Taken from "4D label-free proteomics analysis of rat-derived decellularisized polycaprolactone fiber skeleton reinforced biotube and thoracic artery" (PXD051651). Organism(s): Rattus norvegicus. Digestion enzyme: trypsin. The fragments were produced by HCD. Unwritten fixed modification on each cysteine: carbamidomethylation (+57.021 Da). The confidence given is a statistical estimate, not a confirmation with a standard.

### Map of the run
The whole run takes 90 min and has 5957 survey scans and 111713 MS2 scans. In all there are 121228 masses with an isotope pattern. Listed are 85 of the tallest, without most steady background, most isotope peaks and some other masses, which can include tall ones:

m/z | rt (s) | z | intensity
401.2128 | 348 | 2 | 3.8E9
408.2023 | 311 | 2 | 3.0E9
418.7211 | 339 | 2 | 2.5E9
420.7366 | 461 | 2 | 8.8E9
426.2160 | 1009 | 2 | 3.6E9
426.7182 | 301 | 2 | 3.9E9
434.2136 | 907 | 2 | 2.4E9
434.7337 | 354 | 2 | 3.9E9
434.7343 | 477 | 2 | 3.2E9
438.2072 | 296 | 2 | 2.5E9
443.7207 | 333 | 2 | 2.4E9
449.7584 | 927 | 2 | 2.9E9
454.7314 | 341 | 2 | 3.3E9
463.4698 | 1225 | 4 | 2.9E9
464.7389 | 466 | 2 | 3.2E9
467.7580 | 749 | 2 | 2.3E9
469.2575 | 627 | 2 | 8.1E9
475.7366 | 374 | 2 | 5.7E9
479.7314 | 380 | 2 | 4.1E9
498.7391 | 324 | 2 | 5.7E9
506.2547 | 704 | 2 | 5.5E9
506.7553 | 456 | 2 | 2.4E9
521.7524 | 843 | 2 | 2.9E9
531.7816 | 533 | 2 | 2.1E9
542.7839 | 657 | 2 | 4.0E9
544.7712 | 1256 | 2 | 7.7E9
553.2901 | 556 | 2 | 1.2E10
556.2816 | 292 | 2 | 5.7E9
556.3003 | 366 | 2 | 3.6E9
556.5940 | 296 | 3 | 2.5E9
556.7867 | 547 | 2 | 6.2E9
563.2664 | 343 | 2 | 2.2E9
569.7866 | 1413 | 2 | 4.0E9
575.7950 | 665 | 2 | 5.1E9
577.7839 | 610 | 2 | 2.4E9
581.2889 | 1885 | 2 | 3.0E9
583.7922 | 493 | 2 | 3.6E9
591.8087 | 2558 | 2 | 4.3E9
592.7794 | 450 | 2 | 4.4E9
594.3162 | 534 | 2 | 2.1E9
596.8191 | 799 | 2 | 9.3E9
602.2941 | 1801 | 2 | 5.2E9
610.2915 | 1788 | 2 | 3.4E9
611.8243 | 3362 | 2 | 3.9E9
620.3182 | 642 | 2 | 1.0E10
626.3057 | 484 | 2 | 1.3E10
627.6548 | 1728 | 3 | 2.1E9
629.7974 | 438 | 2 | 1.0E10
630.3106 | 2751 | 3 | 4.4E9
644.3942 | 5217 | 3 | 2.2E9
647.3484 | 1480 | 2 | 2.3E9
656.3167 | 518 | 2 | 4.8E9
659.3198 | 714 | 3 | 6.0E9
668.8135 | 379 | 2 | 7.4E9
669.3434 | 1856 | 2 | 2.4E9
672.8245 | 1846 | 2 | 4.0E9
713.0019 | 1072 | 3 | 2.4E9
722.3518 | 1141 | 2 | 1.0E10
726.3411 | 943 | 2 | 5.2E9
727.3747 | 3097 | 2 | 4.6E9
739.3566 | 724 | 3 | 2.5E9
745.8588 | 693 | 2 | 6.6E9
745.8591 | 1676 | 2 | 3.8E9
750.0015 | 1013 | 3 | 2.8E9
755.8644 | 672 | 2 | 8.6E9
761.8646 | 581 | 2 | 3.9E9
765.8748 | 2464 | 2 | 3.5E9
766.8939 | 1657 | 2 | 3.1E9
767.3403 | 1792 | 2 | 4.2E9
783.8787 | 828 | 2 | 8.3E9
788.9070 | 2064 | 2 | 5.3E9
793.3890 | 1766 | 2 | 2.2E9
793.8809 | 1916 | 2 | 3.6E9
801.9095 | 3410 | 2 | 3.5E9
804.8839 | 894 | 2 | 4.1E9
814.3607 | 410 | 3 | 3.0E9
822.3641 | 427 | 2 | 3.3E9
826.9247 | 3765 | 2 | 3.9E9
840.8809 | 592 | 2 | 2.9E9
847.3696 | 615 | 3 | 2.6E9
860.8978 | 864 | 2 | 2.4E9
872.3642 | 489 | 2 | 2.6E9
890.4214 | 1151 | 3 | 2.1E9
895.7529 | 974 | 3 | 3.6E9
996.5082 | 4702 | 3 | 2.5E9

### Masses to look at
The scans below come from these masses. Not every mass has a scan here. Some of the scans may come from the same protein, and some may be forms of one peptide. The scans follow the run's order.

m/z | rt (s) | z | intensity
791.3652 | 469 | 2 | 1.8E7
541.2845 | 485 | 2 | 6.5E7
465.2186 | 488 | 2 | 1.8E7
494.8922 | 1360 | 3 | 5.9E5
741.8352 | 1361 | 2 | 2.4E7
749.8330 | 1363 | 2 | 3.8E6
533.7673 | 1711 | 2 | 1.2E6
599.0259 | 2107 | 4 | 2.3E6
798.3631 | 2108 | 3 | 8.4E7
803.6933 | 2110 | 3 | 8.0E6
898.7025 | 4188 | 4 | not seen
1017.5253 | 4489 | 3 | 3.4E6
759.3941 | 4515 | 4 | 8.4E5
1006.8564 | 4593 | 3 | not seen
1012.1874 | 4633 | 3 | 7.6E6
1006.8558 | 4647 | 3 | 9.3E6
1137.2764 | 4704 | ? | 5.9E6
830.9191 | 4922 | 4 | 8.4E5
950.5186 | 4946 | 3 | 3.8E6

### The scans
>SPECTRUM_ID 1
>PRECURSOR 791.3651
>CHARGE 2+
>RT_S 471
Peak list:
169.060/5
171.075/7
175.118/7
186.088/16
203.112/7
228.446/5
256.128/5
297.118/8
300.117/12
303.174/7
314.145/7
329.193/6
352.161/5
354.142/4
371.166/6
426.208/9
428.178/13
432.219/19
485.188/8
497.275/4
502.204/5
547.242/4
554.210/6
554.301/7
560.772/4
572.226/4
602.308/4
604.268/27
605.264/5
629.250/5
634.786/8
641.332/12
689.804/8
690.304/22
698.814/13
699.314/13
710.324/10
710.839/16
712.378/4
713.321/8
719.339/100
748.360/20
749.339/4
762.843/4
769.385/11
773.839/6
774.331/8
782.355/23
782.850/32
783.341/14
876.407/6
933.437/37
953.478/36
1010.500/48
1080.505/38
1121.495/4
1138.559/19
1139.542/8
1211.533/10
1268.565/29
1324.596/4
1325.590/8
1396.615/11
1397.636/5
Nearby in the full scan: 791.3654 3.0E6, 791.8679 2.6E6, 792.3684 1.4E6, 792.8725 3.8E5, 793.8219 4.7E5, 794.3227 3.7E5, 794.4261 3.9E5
Top hit: GQQGM[+15.9949]FGQKGDEGAR, probability 0.90
Protein: Collagen alpha-1(XI) chain (Col11a1, P20909)
Interpreted peaks: b2-NH3 (169.060); y1 (175.118); b2 (186.088); b3-NH3 (297.118); y3 (303.174); b3 (314.145); b4-NH3 (354.142); b4 (371.166); y4 (432.219); y5 (547.242); y6 (604.268); y12^2 (634.786); y13-H2O^2 (689.804); y13-NH3^2 (690.304); y13^2 (698.814); y13^2+i (699.314); y14^2 (762.843); precursor-H2O^2 (782.355); precursor-H2O^2+i (782.850); y11 (1211.533); y12 (1268.565); y13 (1396.615)

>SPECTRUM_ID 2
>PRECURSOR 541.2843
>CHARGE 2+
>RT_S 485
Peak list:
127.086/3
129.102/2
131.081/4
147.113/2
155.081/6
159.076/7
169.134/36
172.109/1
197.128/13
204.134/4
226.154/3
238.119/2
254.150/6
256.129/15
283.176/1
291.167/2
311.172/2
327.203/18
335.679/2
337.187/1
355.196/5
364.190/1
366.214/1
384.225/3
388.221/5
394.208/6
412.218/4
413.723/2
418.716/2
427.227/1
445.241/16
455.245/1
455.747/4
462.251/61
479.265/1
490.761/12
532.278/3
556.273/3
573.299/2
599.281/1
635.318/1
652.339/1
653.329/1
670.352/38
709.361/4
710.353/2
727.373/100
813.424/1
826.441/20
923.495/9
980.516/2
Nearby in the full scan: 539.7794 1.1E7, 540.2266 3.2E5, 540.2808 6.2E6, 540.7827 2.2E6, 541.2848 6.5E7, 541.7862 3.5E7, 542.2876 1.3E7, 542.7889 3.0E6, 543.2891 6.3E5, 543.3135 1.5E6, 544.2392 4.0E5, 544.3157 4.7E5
Top hit: TGPVGPQGPSGK, probability 0.99
Protein: Collagen alpha-1(XI) chain (Col11a1, P20909)
Interpreted peaks: GP-CO internal (127.086); y1-H2O (129.102); a2 (131.081); y1 (147.113); GP internal (155.081); b2 (159.076); PV-CO internal (169.134); PV internal (197.128); y2 (204.134); b3-H2O (238.119); GPV internal (254.150); b3 (256.129); y3 (291.167); GPVG internal (311.172); a4 (327.203); y7^2 (335.679); b4-H2O (337.187); b4 (355.196); y8^2 (364.190); a5 (384.225); y4 (388.221); b5-H2O (394.208); b5 (412.218); y9^2 (413.723); y5-H2O (427.227); y5 (445.241); y10^2 (462.251); y11^2 (490.761); precursor-H2O^2 (532.278); y6-NH3 (556.273); y6 (573.299); y7-H2O (652.339); y7-NH3 (653.329); y7 (670.352); y8-H2O (709.361); y8-NH3 (710.353); y8 (727.373); y9 (826.441); y10 (923.495); y11 (980.516)

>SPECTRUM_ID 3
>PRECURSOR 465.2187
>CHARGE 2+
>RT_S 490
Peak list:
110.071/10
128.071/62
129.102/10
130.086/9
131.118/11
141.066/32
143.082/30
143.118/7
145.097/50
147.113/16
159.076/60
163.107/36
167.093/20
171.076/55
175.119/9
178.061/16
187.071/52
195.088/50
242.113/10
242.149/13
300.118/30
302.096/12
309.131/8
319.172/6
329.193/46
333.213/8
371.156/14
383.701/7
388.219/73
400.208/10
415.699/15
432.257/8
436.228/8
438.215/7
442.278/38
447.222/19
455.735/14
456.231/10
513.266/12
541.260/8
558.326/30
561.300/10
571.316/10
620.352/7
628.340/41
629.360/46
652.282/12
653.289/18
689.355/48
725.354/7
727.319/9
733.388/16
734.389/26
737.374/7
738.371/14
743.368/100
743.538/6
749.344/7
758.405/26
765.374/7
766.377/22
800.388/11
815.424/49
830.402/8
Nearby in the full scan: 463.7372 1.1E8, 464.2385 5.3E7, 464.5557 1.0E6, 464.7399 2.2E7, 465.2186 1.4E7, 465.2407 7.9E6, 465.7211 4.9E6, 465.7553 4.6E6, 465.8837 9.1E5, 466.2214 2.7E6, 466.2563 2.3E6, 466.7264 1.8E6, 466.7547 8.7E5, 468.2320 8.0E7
Top hit: GEDGEIGPR, probability 0.99
Protein: Collagen alpha-1(XI) chain (Col11a1, P20909)
Interpreted peaks: a2 (159.076); y1 (175.119); b2 (187.071); b3 (302.096); y3 (329.193); y4 (442.278); y5 (571.316); y6 (628.340); y7-H2O (725.354); y7 (743.368)

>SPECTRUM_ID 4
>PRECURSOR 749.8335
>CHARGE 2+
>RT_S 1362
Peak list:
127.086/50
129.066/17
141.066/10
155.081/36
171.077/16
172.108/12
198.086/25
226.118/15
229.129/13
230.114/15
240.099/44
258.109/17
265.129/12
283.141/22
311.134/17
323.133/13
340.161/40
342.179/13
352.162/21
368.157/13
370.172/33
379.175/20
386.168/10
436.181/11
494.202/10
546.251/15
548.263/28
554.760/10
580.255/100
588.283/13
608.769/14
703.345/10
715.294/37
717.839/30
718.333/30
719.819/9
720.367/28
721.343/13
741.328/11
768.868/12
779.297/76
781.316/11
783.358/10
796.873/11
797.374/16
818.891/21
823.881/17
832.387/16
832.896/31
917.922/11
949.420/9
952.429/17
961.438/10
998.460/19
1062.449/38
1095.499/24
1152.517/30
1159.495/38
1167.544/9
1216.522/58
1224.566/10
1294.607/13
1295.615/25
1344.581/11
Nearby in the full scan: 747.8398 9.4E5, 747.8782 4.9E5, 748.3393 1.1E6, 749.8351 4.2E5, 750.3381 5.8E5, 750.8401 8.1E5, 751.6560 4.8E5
Top hit: GPQGPP[+15.9949]GLP[+15.9949]GDDGM[+15.9949]R, probability 0.70
Protein: Collagen alpha-1(XI) chain (Col11a1, P20909), if the peptide is right
Interpreted peaks: a2 (127.086); b2 (155.081); P[+15.9949]G internal (171.077); PQ internal (226.118); b3-H2O (265.129); b3 (283.141); b4-NH3 (323.133); b4 (340.161); y3 (379.175); y4 (494.202); y11^2 (580.255); y12^2 (608.769); b8-NH3 (703.345); y7-CH4SO (715.294); b8 (720.367); y7 (779.297); y10 (1062.449); y11-CH4SO (1095.499); y11 (1159.495); y12 (1216.522); y13 (1344.581)

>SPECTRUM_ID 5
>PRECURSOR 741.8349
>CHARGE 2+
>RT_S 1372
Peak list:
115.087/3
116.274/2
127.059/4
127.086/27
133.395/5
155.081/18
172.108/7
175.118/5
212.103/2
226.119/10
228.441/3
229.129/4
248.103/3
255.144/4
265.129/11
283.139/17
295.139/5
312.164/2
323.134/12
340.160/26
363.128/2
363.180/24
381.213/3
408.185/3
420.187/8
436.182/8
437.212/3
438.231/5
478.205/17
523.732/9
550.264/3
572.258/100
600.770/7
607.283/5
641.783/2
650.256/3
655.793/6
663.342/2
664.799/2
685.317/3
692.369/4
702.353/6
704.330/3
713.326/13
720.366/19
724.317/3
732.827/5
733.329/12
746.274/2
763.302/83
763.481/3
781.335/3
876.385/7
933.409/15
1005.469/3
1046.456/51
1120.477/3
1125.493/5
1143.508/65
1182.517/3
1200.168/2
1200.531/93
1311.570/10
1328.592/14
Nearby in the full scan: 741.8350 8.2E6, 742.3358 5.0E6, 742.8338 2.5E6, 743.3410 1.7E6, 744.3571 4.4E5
Top hit: GPQGPP[+15.9949]GLP[+15.9949]GDDGMR, probability 0.90
Protein: Collagen alpha-1(XI) chain (Col11a1, P20909)
Interpreted peaks: a2 (127.086); b2 (155.081); y1 (175.118); PQ internal (226.119); a3 (255.144); b3-H2O (265.129); b3 (283.139); a4 (312.164); b4-NH3 (323.134); b4 (340.160); y3 (363.180); PP[+15.9949]GL internal (381.213); b5-NH3 (420.187); b5 (437.212); y4 (478.205); y10^2 (523.732); b6 (550.264); y11^2 (572.258); y12^2 (600.770); b7 (607.283); y6 (650.256); y13-H2O^2 (655.793); y13^2 (664.799); a8 (692.369); b8-H2O (702.353); y14^2 (713.326); b8 (720.366); precursor-H2O^2 (732.827); precursor-NH3^2 (733.329); y7-NH3 (746.274); y7 (763.302); y8 (876.385); y9 (933.409); b11 (1005.469); y10 (1046.456); b12 (1120.477); y11-H2O (1125.493); y11 (1143.508); y12-H2O (1182.517); y12 (1200.531); y13-NH3 (1311.570); y13 (1328.592)

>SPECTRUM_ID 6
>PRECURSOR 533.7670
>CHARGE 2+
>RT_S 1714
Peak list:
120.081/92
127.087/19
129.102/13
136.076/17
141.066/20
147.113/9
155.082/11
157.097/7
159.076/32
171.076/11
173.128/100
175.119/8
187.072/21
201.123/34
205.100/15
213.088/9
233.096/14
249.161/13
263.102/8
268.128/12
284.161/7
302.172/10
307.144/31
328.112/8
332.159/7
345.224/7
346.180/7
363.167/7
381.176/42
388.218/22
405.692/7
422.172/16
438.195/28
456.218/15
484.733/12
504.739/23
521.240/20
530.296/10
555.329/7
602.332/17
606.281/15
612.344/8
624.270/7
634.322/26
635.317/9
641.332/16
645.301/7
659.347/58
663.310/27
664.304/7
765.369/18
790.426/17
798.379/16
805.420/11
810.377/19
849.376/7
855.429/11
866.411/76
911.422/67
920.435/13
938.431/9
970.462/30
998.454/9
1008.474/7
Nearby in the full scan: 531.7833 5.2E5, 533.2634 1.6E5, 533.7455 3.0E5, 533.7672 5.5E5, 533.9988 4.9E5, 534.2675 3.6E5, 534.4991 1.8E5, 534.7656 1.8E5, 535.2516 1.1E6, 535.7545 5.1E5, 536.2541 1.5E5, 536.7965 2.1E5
Top hit: TVTMIVDCK, probability 0.99
Protein: Collagen alpha-1(XI) chain (Col11a1, P20909)
Interpreted peaks: y1-H2O (129.102); y1 (147.113); a2 (173.128); b2 (201.123); b3-H2O (284.161); b3 (302.172); y2 (307.144); TMI internal (346.180); y3 (422.172); y4 (521.240); y5 (634.322); y6 (765.369); y7-NH3 (849.376); y7 (866.411); b8 (920.435)

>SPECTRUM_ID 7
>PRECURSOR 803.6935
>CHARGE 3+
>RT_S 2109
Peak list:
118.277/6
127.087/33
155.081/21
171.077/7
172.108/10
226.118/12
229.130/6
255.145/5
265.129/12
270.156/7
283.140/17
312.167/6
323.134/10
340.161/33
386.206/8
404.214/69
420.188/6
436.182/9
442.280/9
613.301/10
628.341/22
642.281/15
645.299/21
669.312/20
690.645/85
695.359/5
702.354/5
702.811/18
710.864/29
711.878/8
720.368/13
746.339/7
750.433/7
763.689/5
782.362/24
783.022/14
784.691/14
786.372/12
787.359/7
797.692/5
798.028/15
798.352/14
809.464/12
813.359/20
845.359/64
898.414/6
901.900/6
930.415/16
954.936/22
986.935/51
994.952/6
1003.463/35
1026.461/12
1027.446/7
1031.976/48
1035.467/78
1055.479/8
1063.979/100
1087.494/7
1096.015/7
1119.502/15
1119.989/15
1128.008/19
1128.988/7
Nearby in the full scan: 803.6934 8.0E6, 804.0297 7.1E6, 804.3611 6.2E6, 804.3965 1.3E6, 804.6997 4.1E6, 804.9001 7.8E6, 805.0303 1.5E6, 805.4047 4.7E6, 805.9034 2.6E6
Top hit: GPQGPP[+15.9949]GLP[+15.9949]GDDGM[+15.9949]RGEDGEIGPR, probability 0.40
Protein: Collagen alpha-1(XI) chain (Col11a1, P20909), if the peptide is right
Interpreted peaks: a2 (127.087); b2 (155.081); P[+15.9949]G internal (171.077); PQ internal (226.118); a3 (255.145); b3-H2O (265.129); b3 (283.140); y3-NH3 (312.167); b4-NH3 (323.134); b4 (340.161); b5-NH3 (420.188); y4 (442.280); y12-CH4SO^2 (613.301); y6 (628.341); y12^2 (645.299); b8-H2O (702.354); y13^2 (702.811); b8 (720.368); precursor-CH4SO^3 (782.362); y23^3 (784.691); precursor-H2O^3 (797.692); precursor-NH3^3 (798.028); y16-CH4SO^2 (813.359); y16^2 (845.359); y18-CH4SO^2 (898.414); y17^2 (901.900); y18^2 (930.415); y19-CH4SO^2 (954.936); y19^2 (986.935); y20-CH4SO^2 (1003.463); y20-H2O^2 (1026.461); y21-CH4SO^2 (1031.976); y20^2 (1035.467); y21^2 (1063.979); y22^2 (1128.008)

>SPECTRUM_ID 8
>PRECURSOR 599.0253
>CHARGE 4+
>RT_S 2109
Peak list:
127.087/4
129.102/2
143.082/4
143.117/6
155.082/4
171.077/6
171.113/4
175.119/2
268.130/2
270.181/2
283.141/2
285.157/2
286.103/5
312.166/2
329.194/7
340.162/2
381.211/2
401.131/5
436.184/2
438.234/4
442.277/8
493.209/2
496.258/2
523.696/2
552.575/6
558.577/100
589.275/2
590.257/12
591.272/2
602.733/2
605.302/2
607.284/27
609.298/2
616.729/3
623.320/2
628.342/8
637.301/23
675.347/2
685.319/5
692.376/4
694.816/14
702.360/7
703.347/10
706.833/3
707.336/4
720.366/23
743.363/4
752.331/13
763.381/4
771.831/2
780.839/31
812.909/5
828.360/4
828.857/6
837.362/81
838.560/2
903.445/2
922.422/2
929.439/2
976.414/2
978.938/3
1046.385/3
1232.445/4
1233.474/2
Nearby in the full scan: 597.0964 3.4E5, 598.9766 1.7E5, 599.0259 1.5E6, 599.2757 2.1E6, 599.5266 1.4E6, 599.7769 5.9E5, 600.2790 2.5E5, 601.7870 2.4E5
Compared with scan 5, this peptide measures about 910.42 Da heavier. Shared peaks include scan 5's b2, b3, b4, b7, b8 and y1. Shifted by that mass, divided by the ion's charge: that scan's y10^2 to 978.938 (y19^2 here).
Top hit: GPQGPP[+15.9949]GLP[+15.9949]GDDGMRGEDGEIGPR, probability 0.85
Protein: Collagen alpha-1(XI) chain (Col11a1, P20909)
Interpreted peaks: a2 (127.087); P[+15.9949]G-CO internal (143.082); GL-CO internal (143.117); b2 (155.082); P[+15.9949]G internal (171.077); GL internal (171.113); y1 (175.119); GPP[+15.9949] internal (268.130); b3 (283.141); P[+15.9949]GD internal (286.103); y3-NH3 (312.166); y3 (329.194); b4 (340.162); PP[+15.9949]GL internal (381.211); P[+15.9949]GDD internal (401.131); y4 (442.277); y16^3 (558.577); b7-H2O (589.275); b7-NH3 (590.257); b7 (607.284); y6 (628.342); y12^2 (637.301); y20^3 (685.319); a8 (692.376); y13^2 (694.816); b8-H2O (702.360); b8-NH3 (703.347); b8 (720.366); y7 (743.363); y14^2 (752.331); y15-H2O^2 (771.831); y15^2 (780.839); y16-H2O^2 (828.360); y16-NH3^2 (828.857); y16^2 (837.362); y18^2 (922.422); y9 (929.439); b20^2 (976.414); y19^2 (978.938)

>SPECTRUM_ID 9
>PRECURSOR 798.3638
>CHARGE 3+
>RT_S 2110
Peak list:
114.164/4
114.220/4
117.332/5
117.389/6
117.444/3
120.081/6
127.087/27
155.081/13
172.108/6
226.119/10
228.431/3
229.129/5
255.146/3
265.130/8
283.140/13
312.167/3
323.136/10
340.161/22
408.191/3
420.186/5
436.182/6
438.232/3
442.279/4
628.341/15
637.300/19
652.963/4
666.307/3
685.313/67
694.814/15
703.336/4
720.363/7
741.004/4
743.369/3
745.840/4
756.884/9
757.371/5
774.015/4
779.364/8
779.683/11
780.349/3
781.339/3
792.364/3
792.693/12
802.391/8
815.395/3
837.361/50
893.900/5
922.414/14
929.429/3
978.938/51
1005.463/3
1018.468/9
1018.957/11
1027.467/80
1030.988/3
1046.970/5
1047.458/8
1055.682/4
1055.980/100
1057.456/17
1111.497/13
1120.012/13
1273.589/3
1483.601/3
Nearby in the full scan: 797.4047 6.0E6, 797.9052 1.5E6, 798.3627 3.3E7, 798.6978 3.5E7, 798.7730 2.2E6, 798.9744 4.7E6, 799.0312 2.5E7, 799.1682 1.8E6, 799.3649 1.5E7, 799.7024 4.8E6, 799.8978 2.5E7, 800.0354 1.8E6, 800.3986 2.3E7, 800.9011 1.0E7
The same neutral mass as scan 8, at another charge and at about the same time. Shared peaks include scan 8's y6, y7, y9, y12^2, y13^2, y16^2, y18^2 and y19^2.
Top hit: GPQGPP[+15.9949]GLP[+15.9949]GDDGMRGEDGEIGPR, probability 0.75
Protein: Collagen alpha-1(XI) chain (Col11a1, P20909), if the peptide is right
Interpreted peaks: a2 (127.087); b2 (155.081); PQ internal (226.119); a3 (255.146); b3-H2O (265.130); b3 (283.140); y3-NH3 (312.167); b4-NH3 (323.136); b4 (340.161); b5-NH3 (420.186); y4 (442.279); y6 (628.341); y12^2 (637.300); y13^2 (694.814); b8-NH3 (703.336); b8 (720.363); y7 (743.369); precursor-H2O^3 (792.364); precursor-NH3^3 (792.693); y16^2 (837.361); y17^2 (893.900); y18^2 (922.414); y9 (929.429); y19^2 (978.938); b11 (1005.463); y20-H2O^2 (1018.468); y20-NH3^2 (1018.957); y20^2 (1027.467); y21-H2O^2 (1046.970); y21-NH3^2 (1047.458); y21^2 (1055.980); y22-NH3^2 (1111.497); y22^2 (1120.012); y12 (1273.589)

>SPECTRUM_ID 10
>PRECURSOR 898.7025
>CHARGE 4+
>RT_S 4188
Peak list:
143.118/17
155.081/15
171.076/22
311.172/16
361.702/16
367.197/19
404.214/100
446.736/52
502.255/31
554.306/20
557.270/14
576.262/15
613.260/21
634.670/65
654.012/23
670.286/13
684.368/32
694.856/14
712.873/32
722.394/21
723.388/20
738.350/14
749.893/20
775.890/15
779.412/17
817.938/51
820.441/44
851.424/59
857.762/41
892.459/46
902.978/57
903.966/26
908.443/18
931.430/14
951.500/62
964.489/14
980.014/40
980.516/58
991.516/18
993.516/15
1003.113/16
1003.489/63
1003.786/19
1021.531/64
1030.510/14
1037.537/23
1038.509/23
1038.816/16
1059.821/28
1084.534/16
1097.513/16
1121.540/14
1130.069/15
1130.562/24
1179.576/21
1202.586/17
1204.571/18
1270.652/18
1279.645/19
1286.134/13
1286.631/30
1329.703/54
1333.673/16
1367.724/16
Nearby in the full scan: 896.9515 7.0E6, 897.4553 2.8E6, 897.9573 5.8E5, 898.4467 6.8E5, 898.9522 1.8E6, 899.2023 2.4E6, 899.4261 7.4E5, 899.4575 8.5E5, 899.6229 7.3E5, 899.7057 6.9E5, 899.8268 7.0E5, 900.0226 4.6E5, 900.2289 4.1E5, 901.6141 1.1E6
Top hit: GIP[+15.9949]GPVGEQGLP[+15.9949]GAAGQDGPP[+15.9949]GPLGPP[+15.9949]GLP[+15.9949]GLKGDP[+15.9949]GSK, probability 0.30
Protein: Collagen alpha-1(XI) chain (Col11a1, P20909), if the peptide is right
Interpreted peaks: a2 (143.118); GP internal (155.081); P[+15.9949]G internal (171.076); GPVG internal (311.172); P[+15.9949]GPV internal (367.197); y4 (404.214); y6 (576.262); y20^3 (634.670); y14^2 (684.368); y15^2 (712.873); y17^2 (817.938); b9 (851.424); y28^3 (857.762); y19^2 (902.978); b10 (908.443); y20^2 (951.500); y21^2 (980.014); y21^2+i (980.516); b11 (1021.531); y22^2 (1037.537); y35^3 (1084.534); y24-NH3^2 (1121.540); y24^2 (1130.069); y24^2+i (1130.562); y13 (1270.652); y28^2 (1286.134); y28^2+i (1286.631); b15 (1333.673); y14 (1367.724)

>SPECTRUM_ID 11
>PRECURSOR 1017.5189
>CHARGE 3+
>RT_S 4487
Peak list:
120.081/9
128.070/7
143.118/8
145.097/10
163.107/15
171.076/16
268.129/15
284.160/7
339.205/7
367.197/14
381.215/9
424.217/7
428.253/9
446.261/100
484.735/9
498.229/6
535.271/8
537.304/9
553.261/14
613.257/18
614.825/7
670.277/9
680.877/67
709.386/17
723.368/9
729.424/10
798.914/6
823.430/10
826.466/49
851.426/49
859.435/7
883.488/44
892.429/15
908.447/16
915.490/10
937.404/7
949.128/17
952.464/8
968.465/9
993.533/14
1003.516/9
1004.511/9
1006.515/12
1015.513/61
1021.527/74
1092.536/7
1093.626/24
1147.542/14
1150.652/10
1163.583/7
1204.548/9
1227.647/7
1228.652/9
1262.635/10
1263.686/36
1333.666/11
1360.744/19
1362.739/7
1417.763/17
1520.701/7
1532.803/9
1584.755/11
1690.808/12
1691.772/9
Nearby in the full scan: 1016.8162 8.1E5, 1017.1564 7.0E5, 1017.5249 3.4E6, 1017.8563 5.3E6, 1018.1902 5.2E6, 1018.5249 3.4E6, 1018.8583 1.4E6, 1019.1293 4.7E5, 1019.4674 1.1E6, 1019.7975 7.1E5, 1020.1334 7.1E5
Top hit: GIP[+15.9949]GPVGEQGLP[+15.9949]GAAGQDGPP[+15.9949]GPLGP[+15.9949]P[+15.9949]GLP[+15.9949]GLK, probability 0.70
Protein: Collagen alpha-1(XI) chain (Col11a1, P20909), if the peptide is right
Interpreted peaks: a2 (143.118); P[+15.9949]G internal (171.076); P[+15.9949]GP internal (268.129); b3 (284.160); P[+15.9949]GPV internal (367.197); IP[+15.9949]GP internal (381.215); P[+15.9949]GPVG internal (424.217); P[+15.9949]GAAGQ internal (498.229); b6 (537.304); P[+15.9949]GPVGE internal (553.261); y14^2 (680.877); y15^2 (709.386); b8 (723.368); a9 (823.430); y8 (826.466); b9 (851.426); y18^2 (859.435); y9 (883.488); b10 (908.447); a11 (993.533); b11-H2O (1003.516); b11-NH3 (1004.511); y22-H2O^2 (1006.515); y22^2 (1015.513); b11 (1021.527); y11 (1093.626); y12 (1150.652); b14 (1262.635); y13 (1263.686); b15 (1333.666); y14 (1360.744); y15 (1417.763); y16 (1532.803); b19 (1690.808)

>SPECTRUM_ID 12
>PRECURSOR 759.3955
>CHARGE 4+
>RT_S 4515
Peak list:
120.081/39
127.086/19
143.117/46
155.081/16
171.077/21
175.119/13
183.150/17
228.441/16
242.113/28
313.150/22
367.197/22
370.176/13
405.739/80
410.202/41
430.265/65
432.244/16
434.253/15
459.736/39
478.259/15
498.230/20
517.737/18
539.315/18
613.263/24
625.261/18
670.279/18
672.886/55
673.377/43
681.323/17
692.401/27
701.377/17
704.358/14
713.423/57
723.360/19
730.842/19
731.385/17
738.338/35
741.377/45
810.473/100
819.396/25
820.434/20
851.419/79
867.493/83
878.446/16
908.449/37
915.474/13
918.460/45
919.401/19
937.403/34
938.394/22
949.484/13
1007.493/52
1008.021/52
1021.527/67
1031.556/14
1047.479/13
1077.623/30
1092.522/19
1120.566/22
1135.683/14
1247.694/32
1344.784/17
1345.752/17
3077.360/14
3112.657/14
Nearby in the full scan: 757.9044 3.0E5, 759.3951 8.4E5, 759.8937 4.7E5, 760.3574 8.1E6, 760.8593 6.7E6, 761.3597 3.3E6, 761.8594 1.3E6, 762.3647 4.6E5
Top hit: GIP[+15.9949]GPVGEQGLP[+15.9949]GAAGQDGPP[+15.9949]GPLGPP[+15.9949]GLP[+15.9949]GLK, probability 0.35
Protein: Collagen alpha-1(XI) chain (Col11a1, P20909), if the peptide is right
Interpreted peaks: GP-CO internal (127.086); a2 (143.117); GP internal (155.081); P[+15.9949]G internal (171.077); P[+15.9949]GA internal (242.113); P[+15.9949]GAA internal (313.150); P[+15.9949]GPV internal (367.197); y8^2 (405.739); y4 (430.265); y9^2 (434.253); P[+15.9949]GAAGQ internal (498.230); y11^2 (539.315); y14^2 (672.886); y15^2 (701.377); y7 (713.423); b8 (723.360); y8 (810.473); b9 (851.419); y9 (867.493); y19-NH3^2 (878.446); b10 (908.449); b11 (1021.527); y11 (1077.623); y13 (1247.694)

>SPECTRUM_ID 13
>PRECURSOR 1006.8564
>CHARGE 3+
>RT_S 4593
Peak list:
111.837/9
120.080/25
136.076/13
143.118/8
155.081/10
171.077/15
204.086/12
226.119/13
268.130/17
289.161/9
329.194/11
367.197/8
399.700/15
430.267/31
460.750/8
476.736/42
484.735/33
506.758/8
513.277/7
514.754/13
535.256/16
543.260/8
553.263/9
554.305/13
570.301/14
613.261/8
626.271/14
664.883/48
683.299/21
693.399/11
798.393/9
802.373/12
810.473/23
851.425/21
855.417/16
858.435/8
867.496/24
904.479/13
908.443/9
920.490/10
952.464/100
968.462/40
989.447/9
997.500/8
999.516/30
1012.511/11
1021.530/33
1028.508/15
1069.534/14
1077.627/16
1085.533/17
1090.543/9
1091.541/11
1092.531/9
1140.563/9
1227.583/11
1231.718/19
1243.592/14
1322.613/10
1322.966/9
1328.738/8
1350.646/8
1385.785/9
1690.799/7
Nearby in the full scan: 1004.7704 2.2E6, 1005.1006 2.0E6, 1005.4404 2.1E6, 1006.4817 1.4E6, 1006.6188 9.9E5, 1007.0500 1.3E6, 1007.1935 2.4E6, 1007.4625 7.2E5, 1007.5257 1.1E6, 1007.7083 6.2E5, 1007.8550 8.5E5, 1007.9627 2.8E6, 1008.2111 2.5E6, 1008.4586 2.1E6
Top hit: GIP[+15.9949]GPVGEQGLP[+15.9949]GAAGQDGPPGPLGPP[+15.9949]GLP[+15.9949]GLK, probability 0.35
Protein: Collagen alpha-1(XI) chain (Col11a1, P20909), if the peptide is right
Interpreted peaks: a2 (143.118); P[+15.9949]GP internal (268.130); P[+15.9949]GPV internal (367.197); y4 (430.267); P[+15.9949]GPVGE internal (553.263); y14^2 (664.883); y15^2 (693.399); y8 (810.473); b9 (851.425); y9 (867.496); b10 (908.443); y22^2 (999.516); b11 (1021.530); y11 (1077.627); y13 (1231.718); y14 (1328.738); y15 (1385.785); b19 (1690.799)

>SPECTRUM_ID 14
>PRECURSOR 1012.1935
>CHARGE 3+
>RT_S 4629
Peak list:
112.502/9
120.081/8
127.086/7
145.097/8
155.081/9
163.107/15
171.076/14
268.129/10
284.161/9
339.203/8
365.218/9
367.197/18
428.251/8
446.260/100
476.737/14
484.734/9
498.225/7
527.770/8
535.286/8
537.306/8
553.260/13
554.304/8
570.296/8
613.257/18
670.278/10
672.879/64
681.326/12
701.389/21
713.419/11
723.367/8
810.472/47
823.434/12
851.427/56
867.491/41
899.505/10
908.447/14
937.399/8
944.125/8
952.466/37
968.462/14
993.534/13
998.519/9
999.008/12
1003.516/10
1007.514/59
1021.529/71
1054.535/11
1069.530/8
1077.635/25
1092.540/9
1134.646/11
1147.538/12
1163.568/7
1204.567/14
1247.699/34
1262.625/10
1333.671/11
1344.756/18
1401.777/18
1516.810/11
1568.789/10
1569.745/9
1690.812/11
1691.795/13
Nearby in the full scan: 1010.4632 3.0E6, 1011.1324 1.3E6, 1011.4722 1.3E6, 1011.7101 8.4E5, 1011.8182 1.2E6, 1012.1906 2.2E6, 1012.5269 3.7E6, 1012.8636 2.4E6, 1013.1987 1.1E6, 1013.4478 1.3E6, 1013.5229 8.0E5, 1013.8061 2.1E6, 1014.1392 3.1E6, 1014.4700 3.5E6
Top hit: GIP[+15.9949]GPVGEQGLP[+15.9949]GAAGQDGPP[+15.9949]GPLGPP[+15.9949]GLP[+15.9949]GLK, probability 0.35
Protein: Collagen alpha-1(XI) chain (Col11a1, P20909), if the peptide is right
Interpreted peaks: GP-CO internal (127.086); GP internal (155.081); P[+15.9949]G internal (171.076); P[+15.9949]GP internal (268.129); b3 (284.161); PLGP internal (365.218); P[+15.9949]GPV internal (367.197); PP[+15.9949]GPLG internal (535.286); b6 (537.306); P[+15.9949]GPVGE internal (553.260); y14^2 (672.879); y15^2 (701.389); y7 (713.419); b8 (723.367); y8 (810.472); a9 (823.434); b9 (851.427); y9 (867.491); b10 (908.447); a11 (993.534); y22-H2O^2 (998.519); y22-NH3^2 (999.008); b11-H2O (1003.516); y22^2 (1007.514); b11 (1021.529); y11 (1077.635); y12 (1134.646); y13 (1247.699); b14 (1262.625); b15 (1333.671); y14 (1344.756); y15 (1401.777); y16 (1516.810); b19 (1690.812)

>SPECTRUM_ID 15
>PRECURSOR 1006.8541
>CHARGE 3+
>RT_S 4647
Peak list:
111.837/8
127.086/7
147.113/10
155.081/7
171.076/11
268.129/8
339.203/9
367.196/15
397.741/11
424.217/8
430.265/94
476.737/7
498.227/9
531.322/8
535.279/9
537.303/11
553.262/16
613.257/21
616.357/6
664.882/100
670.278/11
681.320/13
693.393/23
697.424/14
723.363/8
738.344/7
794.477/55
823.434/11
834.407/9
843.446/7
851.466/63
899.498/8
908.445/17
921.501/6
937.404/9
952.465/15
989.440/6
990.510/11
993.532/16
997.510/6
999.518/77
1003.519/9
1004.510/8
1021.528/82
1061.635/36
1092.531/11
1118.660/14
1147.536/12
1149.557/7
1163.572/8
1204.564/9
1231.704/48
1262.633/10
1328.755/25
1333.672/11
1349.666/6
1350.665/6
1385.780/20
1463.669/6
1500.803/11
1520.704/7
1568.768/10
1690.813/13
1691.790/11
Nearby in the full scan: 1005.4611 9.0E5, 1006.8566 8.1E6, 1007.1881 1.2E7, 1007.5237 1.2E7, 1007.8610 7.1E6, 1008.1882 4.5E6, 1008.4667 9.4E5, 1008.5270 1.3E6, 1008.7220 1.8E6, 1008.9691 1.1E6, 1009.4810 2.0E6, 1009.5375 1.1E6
Top hit: GIP[+15.9949]GPVGEQGLP[+15.9949]GAAGQDGPP[+15.9949]GPLGPPGLP[+15.9949]GLK, probability 0.65
Protein: Collagen alpha-1(XI) chain (Col11a1, P20909), if the peptide is right
Interpreted peaks: GP-CO internal (127.086); y1 (147.113); GP internal (155.081); P[+15.9949]G internal (171.076); P[+15.9949]GP internal (268.129); P[+15.9949]GPV internal (367.196); y8^2 (397.741); P[+15.9949]GPVG internal (424.217); y4 (430.265); P[+15.9949]GAAGQ internal (498.227); y11^2 (531.322); b6 (537.303); P[+15.9949]GPVGE internal (553.262); y13^2 (616.357); y14^2 (664.882); y15^2 (693.393); y7 (697.424); b8 (723.363); y8 (794.477); b9-NH3 (834.407); y18^2 (843.446); b10 (908.445); y22-H2O^2 (990.510); a11 (993.532); y22^2 (999.518); b11-H2O (1003.519); b11-NH3 (1004.510); b11 (1021.528); y11 (1061.635); y12 (1118.660); y13 (1231.704); b14 (1262.633); y14 (1328.755); b15 (1333.672); y15 (1385.780); y16 (1500.803); b19 (1690.813)

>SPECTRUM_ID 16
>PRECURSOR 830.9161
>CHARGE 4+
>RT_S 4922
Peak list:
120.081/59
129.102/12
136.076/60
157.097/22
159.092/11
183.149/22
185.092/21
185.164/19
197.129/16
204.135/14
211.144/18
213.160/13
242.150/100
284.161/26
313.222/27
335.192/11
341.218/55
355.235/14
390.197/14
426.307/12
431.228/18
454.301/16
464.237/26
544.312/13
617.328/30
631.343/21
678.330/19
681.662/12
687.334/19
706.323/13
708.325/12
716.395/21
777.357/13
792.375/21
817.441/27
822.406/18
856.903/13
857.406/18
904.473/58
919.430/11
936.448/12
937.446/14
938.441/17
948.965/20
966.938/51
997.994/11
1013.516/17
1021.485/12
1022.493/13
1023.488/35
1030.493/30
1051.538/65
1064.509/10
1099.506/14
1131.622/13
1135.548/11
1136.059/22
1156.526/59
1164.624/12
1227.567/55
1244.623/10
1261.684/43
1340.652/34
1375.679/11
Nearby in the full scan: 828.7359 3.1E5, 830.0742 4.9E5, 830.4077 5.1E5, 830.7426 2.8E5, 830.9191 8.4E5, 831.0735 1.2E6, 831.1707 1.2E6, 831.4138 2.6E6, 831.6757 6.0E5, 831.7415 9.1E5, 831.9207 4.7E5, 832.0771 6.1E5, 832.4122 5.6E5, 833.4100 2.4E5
Top hit: SPVFLFEDHTGKPTPENYPLFSTVNIADGK, probability 0.90
Protein: Collagen alpha-1(XI) chain (Col11a1, P20909)
Interpreted peaks: imm F (120.081); y1-H2O (129.102); imm Y (136.076); a2 (157.097); PL-CO internal (183.149); b2 (185.092); PV internal (197.129); y2 (204.135); PL internal (211.144); b3 (284.161); y4 (390.197); b4 (431.228); b5 (544.312); y6 (617.328); y12^2 (631.343); b18^3 (687.334); y7 (716.395); y8 (817.441); y9 (904.473); b17^2 (948.965); b18-H2O^2 (1021.485); b18^2 (1030.493); y10 (1051.538); b20^2 (1135.548); y11 (1164.624); y12 (1261.684); b12-H2O (1340.652)

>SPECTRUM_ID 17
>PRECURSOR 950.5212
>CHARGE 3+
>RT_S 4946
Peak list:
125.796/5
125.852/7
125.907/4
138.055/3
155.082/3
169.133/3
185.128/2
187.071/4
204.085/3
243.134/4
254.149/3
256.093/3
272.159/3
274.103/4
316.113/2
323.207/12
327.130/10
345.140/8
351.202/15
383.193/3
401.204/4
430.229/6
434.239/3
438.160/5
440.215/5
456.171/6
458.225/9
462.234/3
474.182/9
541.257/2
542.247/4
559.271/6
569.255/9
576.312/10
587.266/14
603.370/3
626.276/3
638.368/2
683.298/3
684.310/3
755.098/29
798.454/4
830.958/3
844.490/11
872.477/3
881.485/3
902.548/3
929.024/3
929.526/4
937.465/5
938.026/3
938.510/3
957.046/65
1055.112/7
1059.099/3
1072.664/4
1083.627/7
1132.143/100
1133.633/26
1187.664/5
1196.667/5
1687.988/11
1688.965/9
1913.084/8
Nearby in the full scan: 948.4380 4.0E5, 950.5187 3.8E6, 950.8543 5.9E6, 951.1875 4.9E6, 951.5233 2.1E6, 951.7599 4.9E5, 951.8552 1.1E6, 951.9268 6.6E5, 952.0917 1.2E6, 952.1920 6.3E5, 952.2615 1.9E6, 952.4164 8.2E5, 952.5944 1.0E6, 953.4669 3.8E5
Top hit: GESALEPGPVPGAPAGGPVHAVTVVTLLEK, probability 0.90
Protein: Caveolae-associated protein 3 (Cavin3, Q9Z1H9)
Interpreted peaks: PG internal (155.082); AL internal (185.128); b2 (187.071); LE internal (243.134); GPV internal (254.149); b3-H2O (256.093); SAL internal (272.159); b3 (274.103); b4-H2O (327.130); b4 (345.140); PGPV internal (351.202); ESAL internal (401.204); a5 (430.229); b5-H2O (440.215); b5 (458.225); a6 (559.271); b6-H2O (569.255); b6 (587.266); y5 (603.370); b7 (684.310); y17^2 (844.490); y8 (902.548); b10 (937.465); y20^2 (957.046); y22^2 (1055.112); y10 (1072.664); y23^2 (1083.627); y24^2 (1132.143); y25-H2O^2 (1187.664); y25^2 (1196.667); y17 (1687.988); y20 (1913.084)

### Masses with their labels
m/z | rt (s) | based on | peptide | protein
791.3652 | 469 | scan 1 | GQQGM[+15.9949]FGQKGDEGAR | Col11a1
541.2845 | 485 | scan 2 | TGPVGPQGPSGK | Col11a1
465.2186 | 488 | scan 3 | GEDGEIGPR | Col11a1
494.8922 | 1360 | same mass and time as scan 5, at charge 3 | GPQGPP[+15.9949]GLP[+15.9949]GDDGMR | Col11a1
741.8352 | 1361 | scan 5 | GPQGPP[+15.9949]GLP[+15.9949]GDDGMR | Col11a1
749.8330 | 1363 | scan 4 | GPQGPP[+15.9949]GLP[+15.9949]GDDGM[+15.9949]R (uncertain) | Col11a1, if the peptide is right
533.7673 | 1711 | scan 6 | TVTMIVDCK | Col11a1
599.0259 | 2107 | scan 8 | GPQGPP[+15.9949]GLP[+15.9949]GDDGMRGEDGEIGPR | Col11a1
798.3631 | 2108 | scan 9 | GPQGPP[+15.9949]GLP[+15.9949]GDDGMRGEDGEIGPR (uncertain) | Col11a1, if the peptide is right
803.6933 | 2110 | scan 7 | GPQGPP[+15.9949]GLP[+15.9949]GDDGM[+15.9949]RGEDGEIGPR (only a guess) | Col11a1, if the peptide is right
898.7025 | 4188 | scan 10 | GIP[+15.9949]GPVGEQGLP[+15.9949]GAAGQDGPP[+15.9949]GPLGPP[+15.9949]GLP[+15.9949]GLKGDP[+15.9949]GSK (only a guess) | Col11a1, if the peptide is right
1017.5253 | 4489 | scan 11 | GIP[+15.9949]GPVGEQGLP[+15.9949]GAAGQDGPP[+15.9949]GPLGP[+15.9949]P[+15.9949]GLP[+15.9949]GLK (uncertain) | Col11a1, if the peptide is right
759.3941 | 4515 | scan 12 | GIP[+15.9949]GPVGEQGLP[+15.9949]GAAGQDGPP[+15.9949]GPLGPP[+15.9949]GLP[+15.9949]GLK (only a guess) | Col11a1, if the peptide is right
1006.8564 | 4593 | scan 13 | GIP[+15.9949]GPVGEQGLP[+15.9949]GAAGQDGPPGPLGPP[+15.9949]GLP[+15.9949]GLK (only a guess) | Col11a1, if the peptide is right
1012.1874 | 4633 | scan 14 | GIP[+15.9949]GPVGEQGLP[+15.9949]GAAGQDGPP[+15.9949]GPLGPP[+15.9949]GLP[+15.9949]GLK (only a guess) | Col11a1, if the peptide is right
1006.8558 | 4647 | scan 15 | GIP[+15.9949]GPVGEQGLP[+15.9949]GAAGQDGPP[+15.9949]GPLGPPGLP[+15.9949]GLK (uncertain) | Col11a1, if the peptide is right
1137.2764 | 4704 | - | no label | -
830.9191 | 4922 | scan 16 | SPVFLFEDHTGKPTPENYPLFSTVNIADGK | Col11a1
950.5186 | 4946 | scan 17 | GESALEPGPVPGAPAGGPVHAVTVVTLLEK | Cavin3

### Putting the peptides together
- Scans 1, 2, 3, 5, 6, 8 and 16: 7 peptides of Collagen alpha-1(XI) chain (Col11a1, P20909). These scans cover residues 133-162, 174-182, 617-640, 1172-1186 and 1390-1401 of its 1804 residues. Scans 4, 7, 9, 10, 11, 12, 13, 14 and 15 may belong here too.